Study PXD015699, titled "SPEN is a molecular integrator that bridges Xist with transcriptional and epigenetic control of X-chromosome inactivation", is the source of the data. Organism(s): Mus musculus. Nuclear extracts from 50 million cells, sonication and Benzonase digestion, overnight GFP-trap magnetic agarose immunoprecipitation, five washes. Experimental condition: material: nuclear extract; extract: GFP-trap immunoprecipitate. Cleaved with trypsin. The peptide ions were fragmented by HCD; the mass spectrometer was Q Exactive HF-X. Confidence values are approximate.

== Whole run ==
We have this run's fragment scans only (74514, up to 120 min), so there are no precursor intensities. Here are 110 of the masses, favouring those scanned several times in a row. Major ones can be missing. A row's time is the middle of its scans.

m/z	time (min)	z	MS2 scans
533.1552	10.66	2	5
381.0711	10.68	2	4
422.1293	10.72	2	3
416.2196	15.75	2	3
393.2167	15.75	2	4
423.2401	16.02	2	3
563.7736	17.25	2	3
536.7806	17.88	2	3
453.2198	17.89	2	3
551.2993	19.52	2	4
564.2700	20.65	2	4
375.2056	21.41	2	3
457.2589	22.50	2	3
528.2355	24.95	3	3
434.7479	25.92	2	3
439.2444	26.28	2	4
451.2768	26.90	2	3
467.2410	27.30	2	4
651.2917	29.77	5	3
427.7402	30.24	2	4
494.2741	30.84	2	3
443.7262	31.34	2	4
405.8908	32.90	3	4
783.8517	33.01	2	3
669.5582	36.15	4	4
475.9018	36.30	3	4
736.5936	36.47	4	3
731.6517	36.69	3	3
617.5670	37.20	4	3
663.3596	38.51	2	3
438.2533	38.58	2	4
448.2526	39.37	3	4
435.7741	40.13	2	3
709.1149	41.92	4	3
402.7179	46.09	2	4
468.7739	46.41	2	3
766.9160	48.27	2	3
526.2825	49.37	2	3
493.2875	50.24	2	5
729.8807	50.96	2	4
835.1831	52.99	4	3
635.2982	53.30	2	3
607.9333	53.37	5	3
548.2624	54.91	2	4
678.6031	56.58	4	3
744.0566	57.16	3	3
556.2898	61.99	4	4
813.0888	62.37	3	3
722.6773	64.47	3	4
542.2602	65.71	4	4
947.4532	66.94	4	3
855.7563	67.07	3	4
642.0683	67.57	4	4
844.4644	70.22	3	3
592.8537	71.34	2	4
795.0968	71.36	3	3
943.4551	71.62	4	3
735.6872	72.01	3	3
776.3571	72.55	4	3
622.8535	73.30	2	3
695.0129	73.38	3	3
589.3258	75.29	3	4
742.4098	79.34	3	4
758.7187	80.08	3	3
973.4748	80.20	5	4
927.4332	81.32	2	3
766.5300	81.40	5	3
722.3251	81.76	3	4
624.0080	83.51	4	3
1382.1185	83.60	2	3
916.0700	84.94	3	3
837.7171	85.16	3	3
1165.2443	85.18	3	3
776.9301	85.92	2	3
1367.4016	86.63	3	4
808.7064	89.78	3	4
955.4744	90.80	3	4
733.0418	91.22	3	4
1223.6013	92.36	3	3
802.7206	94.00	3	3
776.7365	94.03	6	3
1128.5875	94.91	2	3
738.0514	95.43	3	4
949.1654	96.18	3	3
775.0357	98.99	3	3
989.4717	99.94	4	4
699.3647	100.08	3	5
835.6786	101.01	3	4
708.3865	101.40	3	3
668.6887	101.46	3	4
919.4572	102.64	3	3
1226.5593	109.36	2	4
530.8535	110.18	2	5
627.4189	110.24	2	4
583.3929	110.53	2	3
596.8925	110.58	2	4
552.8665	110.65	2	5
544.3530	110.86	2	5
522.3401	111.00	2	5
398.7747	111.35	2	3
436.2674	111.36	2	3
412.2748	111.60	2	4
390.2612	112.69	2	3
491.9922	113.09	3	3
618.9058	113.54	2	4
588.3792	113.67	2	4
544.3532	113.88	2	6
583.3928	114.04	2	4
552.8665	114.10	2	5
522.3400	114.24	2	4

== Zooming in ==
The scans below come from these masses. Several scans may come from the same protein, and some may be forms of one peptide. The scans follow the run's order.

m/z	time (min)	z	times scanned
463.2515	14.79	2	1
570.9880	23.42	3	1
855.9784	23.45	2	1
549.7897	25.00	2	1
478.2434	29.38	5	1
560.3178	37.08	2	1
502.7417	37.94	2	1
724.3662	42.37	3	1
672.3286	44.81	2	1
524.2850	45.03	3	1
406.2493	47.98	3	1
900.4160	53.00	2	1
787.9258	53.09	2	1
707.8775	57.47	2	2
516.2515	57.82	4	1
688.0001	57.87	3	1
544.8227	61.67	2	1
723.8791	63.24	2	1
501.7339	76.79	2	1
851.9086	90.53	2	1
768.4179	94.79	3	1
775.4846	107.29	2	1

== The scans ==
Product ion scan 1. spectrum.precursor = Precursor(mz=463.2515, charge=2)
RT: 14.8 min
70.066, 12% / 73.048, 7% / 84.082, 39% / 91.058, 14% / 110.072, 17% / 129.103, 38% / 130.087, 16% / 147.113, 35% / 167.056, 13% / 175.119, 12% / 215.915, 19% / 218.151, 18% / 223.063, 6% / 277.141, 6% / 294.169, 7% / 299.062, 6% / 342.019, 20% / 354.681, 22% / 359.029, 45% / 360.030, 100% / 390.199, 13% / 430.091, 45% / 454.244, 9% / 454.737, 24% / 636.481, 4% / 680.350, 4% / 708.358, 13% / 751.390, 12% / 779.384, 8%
Putative peptide: HRVNSNAK, strong, 90%
From: Lysine-specific demethylase 4C (Kdm4c, Q8VCD7)
Peak annotations:
* 84.08 = immonium K-NH3
* 110.07 = immonium H
* 129.10 = y1-H2O
* 130.09 = y1-NH3
* 147.11 = y1
* 218.15 = y2
* 277.14 = b2-NH3
* 294.17 = b2
* 354.68 = b6²⁺
* 390.20 = b7²⁺
* 454.24 = precursor-H2O²⁺
* 454.74 = precursor-NH3²⁺
* 708.36 = b6

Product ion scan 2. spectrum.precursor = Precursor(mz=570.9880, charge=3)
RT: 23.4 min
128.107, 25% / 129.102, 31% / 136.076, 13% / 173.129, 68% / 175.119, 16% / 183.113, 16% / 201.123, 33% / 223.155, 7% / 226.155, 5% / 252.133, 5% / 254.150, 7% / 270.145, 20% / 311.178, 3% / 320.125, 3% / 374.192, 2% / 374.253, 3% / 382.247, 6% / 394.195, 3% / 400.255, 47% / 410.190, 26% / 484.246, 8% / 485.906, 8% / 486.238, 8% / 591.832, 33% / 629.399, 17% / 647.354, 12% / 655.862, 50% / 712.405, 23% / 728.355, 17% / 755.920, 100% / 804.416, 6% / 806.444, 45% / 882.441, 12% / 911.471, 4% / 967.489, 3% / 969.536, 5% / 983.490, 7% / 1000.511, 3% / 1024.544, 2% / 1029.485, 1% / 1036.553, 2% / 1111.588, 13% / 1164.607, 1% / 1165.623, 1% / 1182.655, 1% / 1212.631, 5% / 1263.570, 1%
Putative peptide: VTSLQGRPQDTKPGVK, very strong, 99%
From: RNA-binding protein 33 (Rbm33, Q9CXK9)
Peak annotations:
* 129.10 = y1-H2O
* 173.13 = a2
* 183.11 = b2-H2O
* 201.12 = b2
* 226.16 = internal KP
* 254.15 = internal PGV
* 270.15 = b3-H2O
* 382.25 = y4-H2O
* 400.26 = y4
* 591.83 = y11²⁺
* 629.40 = y6
* 647.35 = b12-H2O²⁺
* 655.86 = y12²⁺
* 712.41 = y13²⁺
* 755.92 = y14²⁺
* 806.44 = y15²⁺
* 969.54 = y9
* 1165.62 = y11-NH3
* 1182.66 = y11

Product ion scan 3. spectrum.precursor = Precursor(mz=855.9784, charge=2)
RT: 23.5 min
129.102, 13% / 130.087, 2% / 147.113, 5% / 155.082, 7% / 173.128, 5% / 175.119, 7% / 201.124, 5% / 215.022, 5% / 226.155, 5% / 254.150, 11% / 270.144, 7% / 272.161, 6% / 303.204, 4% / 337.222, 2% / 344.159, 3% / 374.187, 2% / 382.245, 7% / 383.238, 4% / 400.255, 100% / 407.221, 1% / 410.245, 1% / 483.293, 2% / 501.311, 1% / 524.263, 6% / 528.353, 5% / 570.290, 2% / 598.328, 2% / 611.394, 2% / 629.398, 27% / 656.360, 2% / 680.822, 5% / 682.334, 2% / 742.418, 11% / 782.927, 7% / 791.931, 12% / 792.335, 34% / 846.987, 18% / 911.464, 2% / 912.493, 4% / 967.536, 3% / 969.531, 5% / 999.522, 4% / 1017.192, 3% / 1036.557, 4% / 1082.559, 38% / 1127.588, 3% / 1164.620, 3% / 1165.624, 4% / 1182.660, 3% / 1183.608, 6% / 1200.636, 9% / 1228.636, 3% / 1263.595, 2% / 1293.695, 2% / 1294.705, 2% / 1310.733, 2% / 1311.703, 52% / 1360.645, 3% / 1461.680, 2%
The same neutral mass as scan 2, at another charge and at about the same time. Recurring here: that scan's b2, y4, y6, y9 and y11.
Putative peptide: VTSLQGRPQDTKPGVK, very strong, 99%
From: RNA-binding protein 33 (Rbm33, Q9CXK9)
Peak annotations:
* 129.10 = y1-H2O
* 130.09 = y1-NH3
* 147.11 = y1
* 155.08 = internal PG
* 173.13 = a2
* 201.12 = b2
* 226.16 = internal KP
* 254.15 = internal PGV
* 270.14 = b3-H2O
* 303.20 = y3
* 382.25 = y4-H2O
* 400.26 = y4
* 528.35 = y5
* 570.29 = internal PQDTK
* 611.39 = y6-H2O
* 629.40 = y6
* 656.36 = b12²⁺
* 742.42 = b7
* 782.93 = b15²⁺
* 967.54 = b9
* 969.53 = y9
* 1082.56 = b10
* 1165.62 = y11-NH3
* 1182.66 = y11
* 1183.61 = b11
* 1293.70 = b12-H2O
* 1294.71 = b12-H2O isotope
* 1311.70 = b12

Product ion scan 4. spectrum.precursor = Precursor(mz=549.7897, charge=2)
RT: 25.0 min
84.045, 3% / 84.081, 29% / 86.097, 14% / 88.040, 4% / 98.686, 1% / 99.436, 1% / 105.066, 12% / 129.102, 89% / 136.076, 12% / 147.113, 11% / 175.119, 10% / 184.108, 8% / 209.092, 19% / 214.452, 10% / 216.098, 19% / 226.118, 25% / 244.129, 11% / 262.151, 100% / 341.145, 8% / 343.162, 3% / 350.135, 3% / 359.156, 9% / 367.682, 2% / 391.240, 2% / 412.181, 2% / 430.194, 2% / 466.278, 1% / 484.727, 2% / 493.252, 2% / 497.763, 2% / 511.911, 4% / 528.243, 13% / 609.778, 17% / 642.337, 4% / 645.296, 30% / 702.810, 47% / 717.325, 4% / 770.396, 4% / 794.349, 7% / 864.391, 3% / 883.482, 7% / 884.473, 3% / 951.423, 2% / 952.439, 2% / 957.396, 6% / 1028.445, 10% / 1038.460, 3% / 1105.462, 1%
Putative peptide: SQLQNHMLK, strong, 90%
From: Zinc finger protein 710 (Znf710, Q3U288)
Peak annotations:
* 84.05 = immonium Q-NH3
* 84.08 = immonium K-NH3
* 86.10 = immonium L/I
* 129.10 = y1-H2O
* 147.11 = y1
* 216.10 = b2
* 391.24 = y3
* 497.76 = y8-NH3²⁺
* 642.34 = y5
* 770.40 = y6
* 883.48 = y7

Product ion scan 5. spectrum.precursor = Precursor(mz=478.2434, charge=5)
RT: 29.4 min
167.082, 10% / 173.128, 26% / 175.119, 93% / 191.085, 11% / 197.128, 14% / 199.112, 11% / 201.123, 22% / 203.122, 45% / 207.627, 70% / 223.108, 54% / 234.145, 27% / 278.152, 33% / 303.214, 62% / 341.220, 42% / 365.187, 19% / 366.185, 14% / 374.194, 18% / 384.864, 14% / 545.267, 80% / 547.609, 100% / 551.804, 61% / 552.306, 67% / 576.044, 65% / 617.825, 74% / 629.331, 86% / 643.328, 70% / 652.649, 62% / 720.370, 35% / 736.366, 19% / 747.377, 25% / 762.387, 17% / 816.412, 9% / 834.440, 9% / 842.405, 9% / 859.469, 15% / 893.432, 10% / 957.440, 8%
Putative peptide: none found

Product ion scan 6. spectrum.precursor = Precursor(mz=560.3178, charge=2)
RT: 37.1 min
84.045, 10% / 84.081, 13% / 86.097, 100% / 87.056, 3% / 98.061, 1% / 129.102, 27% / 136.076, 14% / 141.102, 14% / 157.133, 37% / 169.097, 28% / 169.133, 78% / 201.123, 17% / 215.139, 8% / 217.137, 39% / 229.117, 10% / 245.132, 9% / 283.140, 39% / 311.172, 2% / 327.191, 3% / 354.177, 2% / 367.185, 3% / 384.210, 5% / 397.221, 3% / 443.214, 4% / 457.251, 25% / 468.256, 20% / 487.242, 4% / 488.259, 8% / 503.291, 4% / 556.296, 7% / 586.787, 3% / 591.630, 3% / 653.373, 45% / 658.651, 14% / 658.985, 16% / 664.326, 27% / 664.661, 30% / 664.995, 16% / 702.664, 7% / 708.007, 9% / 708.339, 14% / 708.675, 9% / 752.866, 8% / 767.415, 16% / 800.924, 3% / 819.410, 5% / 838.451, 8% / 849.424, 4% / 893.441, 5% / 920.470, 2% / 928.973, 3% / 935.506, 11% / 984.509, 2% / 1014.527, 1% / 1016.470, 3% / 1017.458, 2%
Putative peptide: ALPANPVPGQR, very strong, 99%
From: Disintegrin and metalloproteinase domain-containing protein 19 (Adam19, O35674)
Peak annotations:
* 84.05 = immonium Q-NH3
* 86.10 = immonium L/I
* 87.06 = immonium N
* 157.13 = a2
* 283.14 = internal PAN
* 311.17 = internal NPV
* 327.19 = y6²⁺
* 384.21 = y7²⁺
* 457.25 = y4
* 468.26 = y9²⁺
* 653.37 = y6
* 767.42 = y7
* 838.45 = y8
* 935.51 = y9

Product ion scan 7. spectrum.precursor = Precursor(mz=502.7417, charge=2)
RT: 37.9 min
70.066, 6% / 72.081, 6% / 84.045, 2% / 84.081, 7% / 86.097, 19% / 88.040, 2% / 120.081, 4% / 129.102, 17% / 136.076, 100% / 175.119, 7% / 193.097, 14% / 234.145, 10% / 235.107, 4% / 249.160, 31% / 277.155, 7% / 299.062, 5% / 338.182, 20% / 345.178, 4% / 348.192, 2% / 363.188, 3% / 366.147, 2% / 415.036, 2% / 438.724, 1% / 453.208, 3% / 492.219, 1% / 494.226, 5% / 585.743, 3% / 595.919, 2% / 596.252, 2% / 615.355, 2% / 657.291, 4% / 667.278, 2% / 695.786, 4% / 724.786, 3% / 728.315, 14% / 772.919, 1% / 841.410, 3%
Putative peptide: YLAYMESK, very strong, 99%
From: Lysine-specific demethylase 4C (Kdm4c, Q8VCD7)
Peak annotations:
* 84.05 = immonium E-H2O
* 84.08 = immonium K-NH3
* 86.10 = immonium L/I
* 129.10 = y1-H2O
* 136.08 = immonium Y
* 234.15 = y2
* 235.11 = internal AY
* 249.16 = a2
* 277.16 = b2
* 345.18 = y3-H2O
* 348.19 = b3
* 363.19 = y3
* 366.15 = internal AYM
* 494.23 = y4
* 657.29 = y5
* 841.41 = y7

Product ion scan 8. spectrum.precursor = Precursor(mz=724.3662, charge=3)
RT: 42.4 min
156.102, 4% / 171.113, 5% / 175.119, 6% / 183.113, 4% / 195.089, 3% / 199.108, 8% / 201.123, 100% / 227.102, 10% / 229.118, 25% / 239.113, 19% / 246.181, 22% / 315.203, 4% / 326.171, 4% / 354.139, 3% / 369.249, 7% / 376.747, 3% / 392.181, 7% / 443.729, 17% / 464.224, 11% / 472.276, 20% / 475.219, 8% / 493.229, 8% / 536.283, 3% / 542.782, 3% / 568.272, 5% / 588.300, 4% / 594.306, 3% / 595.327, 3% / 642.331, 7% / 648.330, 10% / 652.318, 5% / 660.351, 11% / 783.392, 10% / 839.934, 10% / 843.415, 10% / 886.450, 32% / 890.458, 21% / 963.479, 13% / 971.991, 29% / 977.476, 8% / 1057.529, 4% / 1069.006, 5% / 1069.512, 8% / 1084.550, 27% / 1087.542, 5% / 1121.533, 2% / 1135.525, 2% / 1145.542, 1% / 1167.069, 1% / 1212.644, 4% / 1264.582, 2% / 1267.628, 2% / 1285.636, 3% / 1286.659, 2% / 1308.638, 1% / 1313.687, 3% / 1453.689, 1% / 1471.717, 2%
Putative peptide: DIYTIDHTKPTPESTPEVK, very strong, 99%
From: Lysine-specific demethylase 4C (Kdm4c, Q8VCD7)
Peak annotations:
* 171.11 = internal PT-CO
* 199.11 = internal PT
* 201.12 = a2
* 227.10 = internal PE
* 229.12 = b2
* 239.11 = internal HT
* 246.18 = y2
* 326.17 = internal PEV
* 354.14 = internal DHT
* 392.18 = b3
* 443.73 = y8²⁺
* 472.28 = y4
* 475.22 = b4-H2O
* 493.23 = b4
* 542.78 = y10²⁺
* 588.30 = b5-H2O
* 648.33 = y17³⁺
* 660.35 = y6
* 783.39 = y14²⁺
* 839.93 = y15²⁺
* 886.45 = y8
* 890.46 = y16²⁺
* 971.99 = y17²⁺
* 1084.55 = y10
* 1087.54 = b9
* 1212.64 = y11
* 1267.63 = b11-H2O
* 1285.64 = b11
* 1313.69 = y12

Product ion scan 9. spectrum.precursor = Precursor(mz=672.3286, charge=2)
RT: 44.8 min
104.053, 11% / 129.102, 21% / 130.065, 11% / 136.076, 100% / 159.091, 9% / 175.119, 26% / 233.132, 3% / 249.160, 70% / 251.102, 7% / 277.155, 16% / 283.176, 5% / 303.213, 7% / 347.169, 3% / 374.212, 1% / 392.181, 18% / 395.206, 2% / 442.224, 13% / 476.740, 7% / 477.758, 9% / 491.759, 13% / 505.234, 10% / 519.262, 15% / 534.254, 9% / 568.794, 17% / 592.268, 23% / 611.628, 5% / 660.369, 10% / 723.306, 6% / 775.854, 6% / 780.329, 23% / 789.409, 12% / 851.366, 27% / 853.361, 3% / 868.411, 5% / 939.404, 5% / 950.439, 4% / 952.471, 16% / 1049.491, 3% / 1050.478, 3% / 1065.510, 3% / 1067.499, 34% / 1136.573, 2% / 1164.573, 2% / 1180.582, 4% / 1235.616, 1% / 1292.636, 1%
Putative peptide: YLDYEDLERK, very strong, 99%
From: Lysine-specific demethylase 4C (Kdm4c, Q8VCD7)
Peak annotations:
* 129.10 = y1-H2O
* 136.08 = immonium Y
* 249.16 = a2
* 277.16 = b2
* 303.21 = y2
* 392.18 = b3
* 395.21 = y6²⁺
* 476.74 = y7²⁺
* 534.25 = y8²⁺
* 660.37 = y5
* 789.41 = y6
* 952.47 = y7
* 1049.49 = y8-H2O
* 1050.48 = y8-NH3
* 1067.50 = y8
* 1180.58 = y9

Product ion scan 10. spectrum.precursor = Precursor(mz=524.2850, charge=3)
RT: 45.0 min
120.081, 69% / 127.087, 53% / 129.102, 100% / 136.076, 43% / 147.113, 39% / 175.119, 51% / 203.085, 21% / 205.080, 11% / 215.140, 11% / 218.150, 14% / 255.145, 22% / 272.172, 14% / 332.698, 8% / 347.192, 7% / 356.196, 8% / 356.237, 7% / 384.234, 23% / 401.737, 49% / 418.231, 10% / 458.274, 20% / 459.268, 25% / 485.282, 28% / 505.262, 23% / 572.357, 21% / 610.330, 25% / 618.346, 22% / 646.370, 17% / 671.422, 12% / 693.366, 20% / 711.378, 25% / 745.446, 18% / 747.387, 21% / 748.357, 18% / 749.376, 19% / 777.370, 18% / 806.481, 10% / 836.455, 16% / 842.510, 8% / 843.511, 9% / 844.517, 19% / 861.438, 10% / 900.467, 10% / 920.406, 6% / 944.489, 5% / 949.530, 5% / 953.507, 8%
Putative peptide: RNIPETLELSAEAK, very strong, 99%
From: RNA-binding protein 33 (Rbm33, Q9CXK9)
Peak annotations:
* 129.10 = y1-H2O
* 147.11 = y1
* 218.15 = y2
* 347.19 = y3
* 356.20 = b6²⁺
* 356.24 = a3
* 384.23 = b3
* 418.23 = y4
* 505.26 = y5
* 610.33 = b5
* 618.35 = y6
* 693.37 = b6-H2O
* 711.38 = b6
* 747.39 = y7
* 944.49 = y9-NH3
* 953.51 = b8

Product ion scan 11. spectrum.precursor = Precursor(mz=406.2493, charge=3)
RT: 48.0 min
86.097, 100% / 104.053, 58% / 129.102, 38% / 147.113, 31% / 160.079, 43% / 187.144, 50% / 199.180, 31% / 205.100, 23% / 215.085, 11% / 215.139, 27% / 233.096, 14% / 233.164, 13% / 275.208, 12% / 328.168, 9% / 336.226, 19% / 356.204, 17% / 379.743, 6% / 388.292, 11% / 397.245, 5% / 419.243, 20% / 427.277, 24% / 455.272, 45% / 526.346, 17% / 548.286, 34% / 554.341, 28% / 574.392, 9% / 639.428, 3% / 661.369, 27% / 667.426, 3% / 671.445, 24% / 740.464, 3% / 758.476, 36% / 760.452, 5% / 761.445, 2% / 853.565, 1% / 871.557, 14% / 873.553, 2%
Putative peptide: MTLISPSVLKK, very strong, 99%
From: Lysine-specific demethylase 4C (Kdm4c, Q8VCD7)
Peak annotations:
* 86.10 = immonium L/I
* 104.05 = immonium M
* 129.10 = y1-H2O
* 147.11 = y1
* 187.14 = internal TL-CO
* 205.10 = a2
* 215.09 = b2-H2O
* 215.14 = internal TL
* 233.10 = b2
* 275.21 = y2
* 328.17 = b3-H2O
* 336.23 = y6²⁺
* 379.74 = y7²⁺
* 388.29 = y3
* 397.25 = internal PSVL
* 427.28 = y8-H2O²⁺
* 574.39 = y5
* 671.45 = y6
* 740.46 = y7-H2O
* 758.48 = y7
* 871.56 = y8
Probably co-isolated: RAAGVVLEMIR, 3+, precursor 405.57. Ions: b4 356.20, y3 419.24, b5 455.27, y4 548.29, b6 554.34, y5 661.37, b7 667.43

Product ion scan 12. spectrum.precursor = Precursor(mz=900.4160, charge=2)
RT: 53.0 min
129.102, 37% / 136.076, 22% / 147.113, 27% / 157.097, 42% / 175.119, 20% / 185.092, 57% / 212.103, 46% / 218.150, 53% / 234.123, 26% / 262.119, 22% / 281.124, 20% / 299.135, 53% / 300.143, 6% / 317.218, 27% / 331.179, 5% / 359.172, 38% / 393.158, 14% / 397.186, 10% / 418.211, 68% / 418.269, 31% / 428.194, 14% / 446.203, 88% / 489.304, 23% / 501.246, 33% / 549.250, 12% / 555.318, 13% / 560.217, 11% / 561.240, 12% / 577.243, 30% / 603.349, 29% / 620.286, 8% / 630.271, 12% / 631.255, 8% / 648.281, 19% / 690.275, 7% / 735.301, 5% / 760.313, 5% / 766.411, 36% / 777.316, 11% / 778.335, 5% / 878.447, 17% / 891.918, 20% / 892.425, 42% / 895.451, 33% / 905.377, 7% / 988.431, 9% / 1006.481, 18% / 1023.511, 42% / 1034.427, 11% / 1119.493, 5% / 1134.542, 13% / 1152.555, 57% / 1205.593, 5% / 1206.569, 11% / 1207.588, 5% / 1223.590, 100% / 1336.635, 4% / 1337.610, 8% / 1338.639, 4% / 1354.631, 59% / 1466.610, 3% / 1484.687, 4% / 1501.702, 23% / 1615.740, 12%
Putative peptide: SPNFMAEQEYNATVAK, very strong, 99%
From: Lysine-specific demethylase 4C (Kdm4c, Q8VCD7)
Peak annotations:
* 129.10 = y1-H2O
* 136.08 = immonium Y
* 147.11 = y1
* 157.10 = a2
* 185.09 = b2
* 212.10 = internal PN
* 218.15 = y2
* 234.12 = internal NF-CO
* 262.12 = internal NF
* 281.12 = b3-H2O
* 299.14 = b3
* 317.22 = y3
* 359.17 = internal PNF
* 393.16 = internal NFM
* 418.21 = a4
* 418.27 = y4
* 428.19 = b4-H2O
* 446.20 = b4
* 489.30 = y5
* 549.25 = a5
* 560.22 = b5-NH3
* 577.24 = b5
* 603.35 = y6
* 620.29 = a6
* 630.27 = b6-H2O
* 631.26 = b6-NH3
* 648.28 = b6
* 766.41 = y7
* 895.45 = y8
* 905.38 = b8
* 1006.48 = y9-NH3
* 1023.51 = y9
* 1034.43 = b9
* 1134.54 = y10-H2O
* 1152.56 = y10
* 1206.57 = y11-NH3
* 1223.59 = y11
* 1337.61 = y12-NH3
* 1354.63 = y12
* 1501.70 = y13
* 1615.74 = y14

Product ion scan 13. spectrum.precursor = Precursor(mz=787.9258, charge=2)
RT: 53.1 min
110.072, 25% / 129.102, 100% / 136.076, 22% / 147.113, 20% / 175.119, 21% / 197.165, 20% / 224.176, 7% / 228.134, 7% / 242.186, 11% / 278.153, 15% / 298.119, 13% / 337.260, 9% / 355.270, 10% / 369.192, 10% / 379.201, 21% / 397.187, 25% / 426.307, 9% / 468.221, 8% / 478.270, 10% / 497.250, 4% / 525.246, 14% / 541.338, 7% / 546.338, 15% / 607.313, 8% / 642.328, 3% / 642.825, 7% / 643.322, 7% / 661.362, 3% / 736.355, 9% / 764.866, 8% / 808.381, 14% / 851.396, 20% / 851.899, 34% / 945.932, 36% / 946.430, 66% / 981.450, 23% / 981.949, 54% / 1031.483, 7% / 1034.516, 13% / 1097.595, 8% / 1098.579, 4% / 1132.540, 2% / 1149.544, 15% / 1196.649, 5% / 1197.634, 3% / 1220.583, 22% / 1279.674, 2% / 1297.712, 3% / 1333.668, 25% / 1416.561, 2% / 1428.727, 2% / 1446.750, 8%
Putative peptide: KLLADANLEEVTMK, very strong, 99%
From: Protein DEK (Dek, Q7TNV0)
Peak annotations:
* 129.10 = y1-H2O
* 147.11 = y1
* 224.18 = b2-H2O
* 242.19 = b2
* 278.15 = y2
* 337.26 = b3-H2O
* 355.27 = b3
* 379.20 = y3
* 426.31 = b4
* 478.27 = y4
* 541.34 = b5
* 607.31 = y5
* 736.36 = y6
* 1034.52 = y9
* 1149.54 = y10
* 1196.65 = b11
* 1220.58 = y11
* 1297.71 = b12
* 1333.67 = y12
* 1446.75 = y13

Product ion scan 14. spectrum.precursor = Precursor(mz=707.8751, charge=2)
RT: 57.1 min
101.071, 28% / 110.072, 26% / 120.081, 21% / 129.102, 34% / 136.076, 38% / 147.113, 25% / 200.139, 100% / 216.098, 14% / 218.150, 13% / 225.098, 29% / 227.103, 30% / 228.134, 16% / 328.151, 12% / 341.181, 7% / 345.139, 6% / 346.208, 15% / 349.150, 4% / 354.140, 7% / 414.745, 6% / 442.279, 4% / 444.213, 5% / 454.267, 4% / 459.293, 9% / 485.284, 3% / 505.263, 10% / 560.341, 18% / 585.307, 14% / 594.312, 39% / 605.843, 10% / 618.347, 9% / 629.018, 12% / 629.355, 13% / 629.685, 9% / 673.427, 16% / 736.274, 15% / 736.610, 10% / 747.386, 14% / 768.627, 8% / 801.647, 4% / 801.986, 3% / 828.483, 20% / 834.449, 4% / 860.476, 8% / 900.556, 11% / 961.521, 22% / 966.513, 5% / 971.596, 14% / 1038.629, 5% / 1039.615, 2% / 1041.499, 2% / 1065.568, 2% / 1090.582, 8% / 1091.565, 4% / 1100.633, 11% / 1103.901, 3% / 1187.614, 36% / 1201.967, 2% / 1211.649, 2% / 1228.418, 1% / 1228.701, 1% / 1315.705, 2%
Compared with scan 10, this peptide measures about 156.10 Da lighter. The peaks in common include scan 10's y1, y2, y5, y6 and y7. Moved by the same mass: scan 10's b3 to 228.13 (b2 here).
Putative peptide: NIPETLELSAEAK, very strong, 99%
From: RNA-binding protein 33 (Rbm33, Q9CXK9)
Peak annotations:
* 129.10 = y1-H2O
* 147.11 = y1
* 200.14 = a2
* 218.15 = y2
* 228.13 = b2
* 328.15 = internal PET
* 505.26 = y5
* 585.31 = y11-H2O²⁺
* 594.31 = y11²⁺
* 618.35 = y6
* 747.39 = y7
* 860.48 = y8
* 961.52 = y9
* 1187.61 = y11

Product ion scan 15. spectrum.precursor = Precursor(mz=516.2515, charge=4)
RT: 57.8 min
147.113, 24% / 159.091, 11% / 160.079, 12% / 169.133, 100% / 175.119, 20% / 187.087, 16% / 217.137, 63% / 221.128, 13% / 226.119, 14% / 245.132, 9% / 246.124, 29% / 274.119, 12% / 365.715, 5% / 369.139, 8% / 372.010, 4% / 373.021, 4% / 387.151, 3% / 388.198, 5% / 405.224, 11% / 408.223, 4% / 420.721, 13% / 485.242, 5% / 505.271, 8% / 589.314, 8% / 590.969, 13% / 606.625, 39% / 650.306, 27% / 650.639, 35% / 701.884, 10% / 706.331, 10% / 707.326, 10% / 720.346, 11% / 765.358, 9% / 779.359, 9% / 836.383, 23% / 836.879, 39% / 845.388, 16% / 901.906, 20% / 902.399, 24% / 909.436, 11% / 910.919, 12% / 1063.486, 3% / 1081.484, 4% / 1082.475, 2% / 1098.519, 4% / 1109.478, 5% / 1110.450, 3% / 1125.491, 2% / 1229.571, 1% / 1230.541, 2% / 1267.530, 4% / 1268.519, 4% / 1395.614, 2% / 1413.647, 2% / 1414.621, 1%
Putative peptide: IMTFRPSMEEFREFNK, very strong, 99%
From: Lysine-specific demethylase 4C (Kdm4c, Q8VCD7)
Peak annotations:
* 147.11 = y1
* 217.14 = a2
* 245.13 = b2
* 405.22 = internal TFR
* 408.22 = y3
* 420.72 = y6²⁺
* 485.24 = y7²⁺
* 606.63 = y14³⁺
* 650.31 = y15³⁺
* 650.64 = y15³⁺ isotope
* 707.33 = y11²⁺
* 909.44 = y14²⁺
* 1081.48 = y8-NH3
* 1098.52 = y8
* 1229.57 = y9
* 1413.65 = y11

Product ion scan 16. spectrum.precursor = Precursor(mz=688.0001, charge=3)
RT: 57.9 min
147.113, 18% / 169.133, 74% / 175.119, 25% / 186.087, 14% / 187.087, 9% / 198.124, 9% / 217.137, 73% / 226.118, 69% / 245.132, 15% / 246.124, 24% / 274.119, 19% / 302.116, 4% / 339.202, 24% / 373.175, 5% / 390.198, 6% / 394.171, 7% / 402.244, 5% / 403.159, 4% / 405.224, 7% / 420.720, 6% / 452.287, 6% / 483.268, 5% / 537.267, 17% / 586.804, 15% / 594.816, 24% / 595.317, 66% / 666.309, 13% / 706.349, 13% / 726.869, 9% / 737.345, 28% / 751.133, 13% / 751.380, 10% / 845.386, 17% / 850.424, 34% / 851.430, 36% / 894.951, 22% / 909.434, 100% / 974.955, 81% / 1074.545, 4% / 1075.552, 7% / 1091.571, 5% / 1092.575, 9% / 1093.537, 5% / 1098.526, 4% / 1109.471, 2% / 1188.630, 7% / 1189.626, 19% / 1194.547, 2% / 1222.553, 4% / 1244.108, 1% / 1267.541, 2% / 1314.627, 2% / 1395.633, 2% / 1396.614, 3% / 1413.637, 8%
The same neutral mass as scan 15, at another charge and at about the same time. Recurring here: scan 15's b2, y1, y6²⁺, y8, y11 and y14²⁺.
Putative peptide: IMTFRPSMEEFREFNK, very strong, 99%
From: Lysine-specific demethylase 4C (Kdm4c, Q8VCD7)
Peak annotations:
* 147.11 = y1
* 217.14 = a2
* 245.13 = b2
* 405.22 = internal TFR
* 420.72 = y6²⁺
* 537.27 = y4
* 909.43 = y14²⁺
* 974.96 = y15²⁺
* 1098.53 = y8
* 1222.55 = b10
* 1395.63 = y11-H2O
* 1396.61 = y11-NH3
* 1413.64 = y11
Probably co-isolated: ANPQLLAEFQDK, 2+, precursor 687.36. Ions: b2 186.09, y3 390.20, y5 666.31, y6 737.35, y9 1091.57, y10 1188.63

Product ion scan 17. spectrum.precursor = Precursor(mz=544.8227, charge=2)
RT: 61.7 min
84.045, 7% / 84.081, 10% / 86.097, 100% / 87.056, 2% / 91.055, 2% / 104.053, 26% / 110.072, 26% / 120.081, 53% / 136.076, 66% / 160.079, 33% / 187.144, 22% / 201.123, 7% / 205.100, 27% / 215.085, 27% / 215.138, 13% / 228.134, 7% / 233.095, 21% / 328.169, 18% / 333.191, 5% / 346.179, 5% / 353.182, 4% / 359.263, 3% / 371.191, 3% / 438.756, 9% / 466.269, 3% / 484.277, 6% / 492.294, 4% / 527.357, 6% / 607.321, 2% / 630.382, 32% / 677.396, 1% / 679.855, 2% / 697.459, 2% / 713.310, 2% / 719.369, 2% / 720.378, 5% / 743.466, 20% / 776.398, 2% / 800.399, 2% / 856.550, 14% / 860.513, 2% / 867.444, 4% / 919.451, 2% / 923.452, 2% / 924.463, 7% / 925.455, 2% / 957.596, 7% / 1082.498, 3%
Against scan 11, this peptide measures about 128.10 Da lighter. The peaks in common include scan 11's b2. Shifted by that mass: scan 11's y7 to 630.38 (y6 here), y8 to 743.47 (y7 here).
Putative peptide: MTLISPSVLK, very strong, 99%
From: Lysine-specific demethylase 4C (Kdm4c, Q8VCD7)
Peak annotations:
* 84.08 = immonium K-NH3
* 86.10 = immonium L/I
* 104.05 = immonium M
* 187.14 = internal TL-CO
* 201.12 = internal IS
* 205.10 = a2
* 215.09 = b2-H2O
* 215.14 = internal TL
* 233.10 = b2
* 328.17 = b3-H2O
* 346.18 = b3
* 359.26 = y3
* 371.19 = internal SPSV
* 630.38 = y6
* 743.47 = y7
* 856.55 = y8
* 957.60 = y9

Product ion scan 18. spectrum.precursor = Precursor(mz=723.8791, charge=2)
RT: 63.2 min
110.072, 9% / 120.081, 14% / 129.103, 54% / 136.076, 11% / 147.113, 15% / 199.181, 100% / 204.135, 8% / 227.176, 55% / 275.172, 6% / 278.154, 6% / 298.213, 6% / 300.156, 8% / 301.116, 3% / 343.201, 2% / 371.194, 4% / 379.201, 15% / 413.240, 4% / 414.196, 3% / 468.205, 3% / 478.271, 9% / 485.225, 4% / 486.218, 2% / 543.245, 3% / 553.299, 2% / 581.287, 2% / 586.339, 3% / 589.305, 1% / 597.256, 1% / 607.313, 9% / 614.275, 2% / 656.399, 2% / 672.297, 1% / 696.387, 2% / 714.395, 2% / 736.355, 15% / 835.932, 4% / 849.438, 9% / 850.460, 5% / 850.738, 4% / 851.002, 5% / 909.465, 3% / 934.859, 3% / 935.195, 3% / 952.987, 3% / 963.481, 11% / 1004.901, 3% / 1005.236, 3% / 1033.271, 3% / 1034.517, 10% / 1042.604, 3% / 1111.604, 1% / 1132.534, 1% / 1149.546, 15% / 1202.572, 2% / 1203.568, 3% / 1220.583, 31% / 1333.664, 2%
Compared with scan 13, the neutral mass is about 128.09 Da lighter. Recurring here: scan 13's y3, y4, y5, y6, y9, y10, y11 and y12. Moved by the same mass: that scan's b3 to 227.18 (b2 here), b4 to 298.21 (b3 here), b5 to 413.24 (b4 here).
Putative peptide: LLADANLEEVTMK, very strong, 99%
From: Protein DEK (Dek, Q7TNV0)
Peak annotations:
* 129.10 = y1-H2O
* 147.11 = y1
* 199.18 = a2
* 227.18 = b2
* 278.15 = y2
* 298.21 = b3
* 300.16 = internal LAD
* 301.12 = internal DAN
* 371.19 = internal LADA
* 379.20 = y3
* 413.24 = b4
* 414.20 = internal DANL
* 478.27 = y4
* 486.22 = internal NLEE
* 581.29 = b6-NH3
* 589.31 = y5-H2O
* 607.31 = y5
* 736.36 = y6
* 849.44 = y7
* 963.48 = y8
* 1034.52 = y9
* 1149.55 = y10
* 1202.57 = y11-H2O
* 1203.57 = y11-NH3
* 1220.58 = y11
* 1333.66 = y12

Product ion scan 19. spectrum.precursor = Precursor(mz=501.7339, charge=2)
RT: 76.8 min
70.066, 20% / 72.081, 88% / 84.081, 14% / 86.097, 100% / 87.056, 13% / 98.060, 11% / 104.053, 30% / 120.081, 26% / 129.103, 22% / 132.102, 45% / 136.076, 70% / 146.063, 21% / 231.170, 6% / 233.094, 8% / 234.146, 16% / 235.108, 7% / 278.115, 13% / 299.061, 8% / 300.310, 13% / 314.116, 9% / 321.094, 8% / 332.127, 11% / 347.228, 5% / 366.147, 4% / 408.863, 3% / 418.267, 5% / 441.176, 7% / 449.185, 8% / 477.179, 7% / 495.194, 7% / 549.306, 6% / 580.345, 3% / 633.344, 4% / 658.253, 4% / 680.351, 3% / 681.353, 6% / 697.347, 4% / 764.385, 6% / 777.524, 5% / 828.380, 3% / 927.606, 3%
Putative peptide: EMAYYNVL, very strong, 99%
From: Zinc finger protein 710 (Znf710, Q3U288)
Peak annotations:
* 72.08 = immonium V
* 86.10 = immonium L/I
* 87.06 = immonium N
* 104.05 = immonium M
* 132.10 = y1
* 136.08 = immonium Y
* 231.17 = y2
* 233.09 = a2
* 235.11 = internal AY
* 278.12 = internal YN
* 314.12 = b3-H2O
* 332.13 = b3
* 366.15 = internal MAY
* 441.18 = internal YYN
* 477.18 = b4-H2O
* 495.19 = b4
* 658.25 = b5

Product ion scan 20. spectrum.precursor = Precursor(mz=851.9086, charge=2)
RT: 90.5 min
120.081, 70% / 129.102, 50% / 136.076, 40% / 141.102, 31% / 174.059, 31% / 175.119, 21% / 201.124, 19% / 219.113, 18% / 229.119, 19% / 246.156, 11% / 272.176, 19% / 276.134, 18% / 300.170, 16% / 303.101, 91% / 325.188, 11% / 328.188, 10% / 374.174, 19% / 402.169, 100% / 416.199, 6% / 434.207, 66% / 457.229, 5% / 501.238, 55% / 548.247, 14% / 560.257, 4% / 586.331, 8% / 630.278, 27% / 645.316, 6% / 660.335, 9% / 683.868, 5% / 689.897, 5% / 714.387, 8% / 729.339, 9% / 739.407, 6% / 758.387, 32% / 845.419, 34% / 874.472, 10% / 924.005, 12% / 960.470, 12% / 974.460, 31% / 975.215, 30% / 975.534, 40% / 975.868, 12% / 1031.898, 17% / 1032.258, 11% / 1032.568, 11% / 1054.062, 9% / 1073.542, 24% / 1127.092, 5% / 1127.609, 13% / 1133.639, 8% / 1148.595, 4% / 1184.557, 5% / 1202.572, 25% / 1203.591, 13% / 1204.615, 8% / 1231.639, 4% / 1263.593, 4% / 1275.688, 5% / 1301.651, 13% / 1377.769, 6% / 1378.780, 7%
Putative peptide: (ac)-MEVVEVESPLNPSCK, very strong, 99%
From: Lysine-specific demethylase 4C (Kdm4c, Q8VCD7)
Peak annotations:
* 129.10 = y1-H2O
* 174.06 = b1
* 201.12 = internal EV-CO
* 229.12 = internal EV
* 303.10 = b2
* 325.19 = internal PLN
* 328.19 = internal EVV
* 374.17 = a3
* 402.17 = b3
* 416.20 = y4-H2O
* 434.21 = y4
* 457.23 = internal EVVE
* 501.24 = b4
* 548.25 = y5
* 630.28 = b5
* 758.39 = y7
* 845.42 = y8
* 974.46 = y9
* 1184.56 = y11-H2O
* 1202.57 = y11
* 1301.65 = y12

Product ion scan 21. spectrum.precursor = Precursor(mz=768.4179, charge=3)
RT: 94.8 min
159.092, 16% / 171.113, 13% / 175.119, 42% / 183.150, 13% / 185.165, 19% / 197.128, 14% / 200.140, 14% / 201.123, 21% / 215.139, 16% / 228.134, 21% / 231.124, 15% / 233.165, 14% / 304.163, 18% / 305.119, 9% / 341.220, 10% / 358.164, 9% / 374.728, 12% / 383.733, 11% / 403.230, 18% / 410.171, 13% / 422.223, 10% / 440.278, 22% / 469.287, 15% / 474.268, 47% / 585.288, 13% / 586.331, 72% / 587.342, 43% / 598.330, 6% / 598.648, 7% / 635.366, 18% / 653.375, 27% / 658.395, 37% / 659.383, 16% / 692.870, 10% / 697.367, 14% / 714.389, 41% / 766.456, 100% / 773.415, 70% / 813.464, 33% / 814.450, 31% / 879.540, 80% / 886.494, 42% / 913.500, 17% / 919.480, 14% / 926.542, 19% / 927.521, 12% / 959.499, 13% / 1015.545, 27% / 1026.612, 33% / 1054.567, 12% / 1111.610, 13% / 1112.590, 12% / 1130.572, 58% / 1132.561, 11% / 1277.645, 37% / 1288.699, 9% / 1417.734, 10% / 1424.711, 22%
Putative peptide: ARAVAPSIIFFDELDALAVER, very strong, 99%
From: ATPase family gene 2 protein homolog A (Afg2a, Q3UMC0)
Peak annotations:
* 171.11 = internal AV
* 175.12 = y1
* 201.12 = internal SI
* 304.16 = y2
* 358.16 = internal DEL
* 374.73 = b8-H2O²⁺
* 383.73 = b8²⁺
* 403.23 = y3
* 410.17 = internal FFD
* 440.28 = b9²⁺
* 469.29 = b5
* 474.27 = y4
* 587.34 = y5
* 635.37 = b7-H2O
* 653.38 = b7
* 658.40 = y6
* 766.46 = b8
* 773.42 = y7
* 879.54 = b9
* 886.49 = y8
* 1015.55 = y9
* 1026.61 = b10
* 1130.57 = y10
* 1277.65 = y11
* 1288.70 = b12
* 1417.73 = b13
* 1424.71 = y12

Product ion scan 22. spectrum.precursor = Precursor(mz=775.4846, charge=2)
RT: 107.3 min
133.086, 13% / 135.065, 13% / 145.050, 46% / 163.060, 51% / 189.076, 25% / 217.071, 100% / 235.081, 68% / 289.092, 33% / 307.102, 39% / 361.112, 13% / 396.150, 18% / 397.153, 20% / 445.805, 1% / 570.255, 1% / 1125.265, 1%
Putative peptide: no peptide assigned

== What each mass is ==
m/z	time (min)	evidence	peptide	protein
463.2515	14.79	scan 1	HRVNSNAK	Kdm4c
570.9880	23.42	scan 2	VTSLQGRPQDTKPGVK	Rbm33
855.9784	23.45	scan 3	VTSLQGRPQDTKPGVK	Rbm33
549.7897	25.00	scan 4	SQLQNHMLK	Znf710
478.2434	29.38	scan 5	unknown	-
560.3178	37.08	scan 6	ALPANPVPGQR	Adam19
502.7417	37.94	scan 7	YLAYMESK	Kdm4c
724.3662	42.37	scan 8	DIYTIDHTKPTPESTPEVK	Kdm4c
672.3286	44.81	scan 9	YLDYEDLERK	Kdm4c
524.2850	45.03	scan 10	RNIPETLELSAEAK	Rbm33
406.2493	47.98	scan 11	MTLISPSVLKK	Kdm4c
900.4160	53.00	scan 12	SPNFMAEQEYNATVAK	Kdm4c
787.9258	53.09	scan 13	KLLADANLEEVTMK	Dek
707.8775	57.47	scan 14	NIPETLELSAEAK	Rbm33
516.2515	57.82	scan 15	IMTFRPSMEEFREFNK	Kdm4c
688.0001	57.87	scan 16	IMTFRPSMEEFREFNK	Kdm4c
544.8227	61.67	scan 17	MTLISPSVLK	Kdm4c
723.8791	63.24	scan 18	LLADANLEEVTMK	Dek
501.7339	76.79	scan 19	EMAYYNVL	Znf710
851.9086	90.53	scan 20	(ac)-MEVVEVESPLNPSCK	Kdm4c
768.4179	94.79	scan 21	ARAVAPSIIFFDELDALAVER	Afg2a
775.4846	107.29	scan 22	unknown	-

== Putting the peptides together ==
- Scans 1, 7, 8, 9, 11, 12, 15, 16, 17 and 20: 9 peptides of Lysine-specific demethylase 4C (Kdm4c, Q8VCD7). These scans cover residues 1-39, 113-122, 244-254, 339-357, 623-638 and 862-869 of its 1054 residues.
- Scans 2, 3, 10 and 14: 3 peptides of RNA-binding protein 33 (Rbm33, Q9CXK9). These scans cover residues 278-291 and 1008-1023 of its 1231 residues.
- Scans 4 and 19: 2 peptides of Zinc finger protein 710 (Znf710, Q3U288). These scans cover residues 450-458 and 659-666 of its 666 residues.
- Scans 13 and 18: 2 peptides of Protein DEK (Dek, Q7TNV0). These scans cover residues 336-349 of its 380 residues.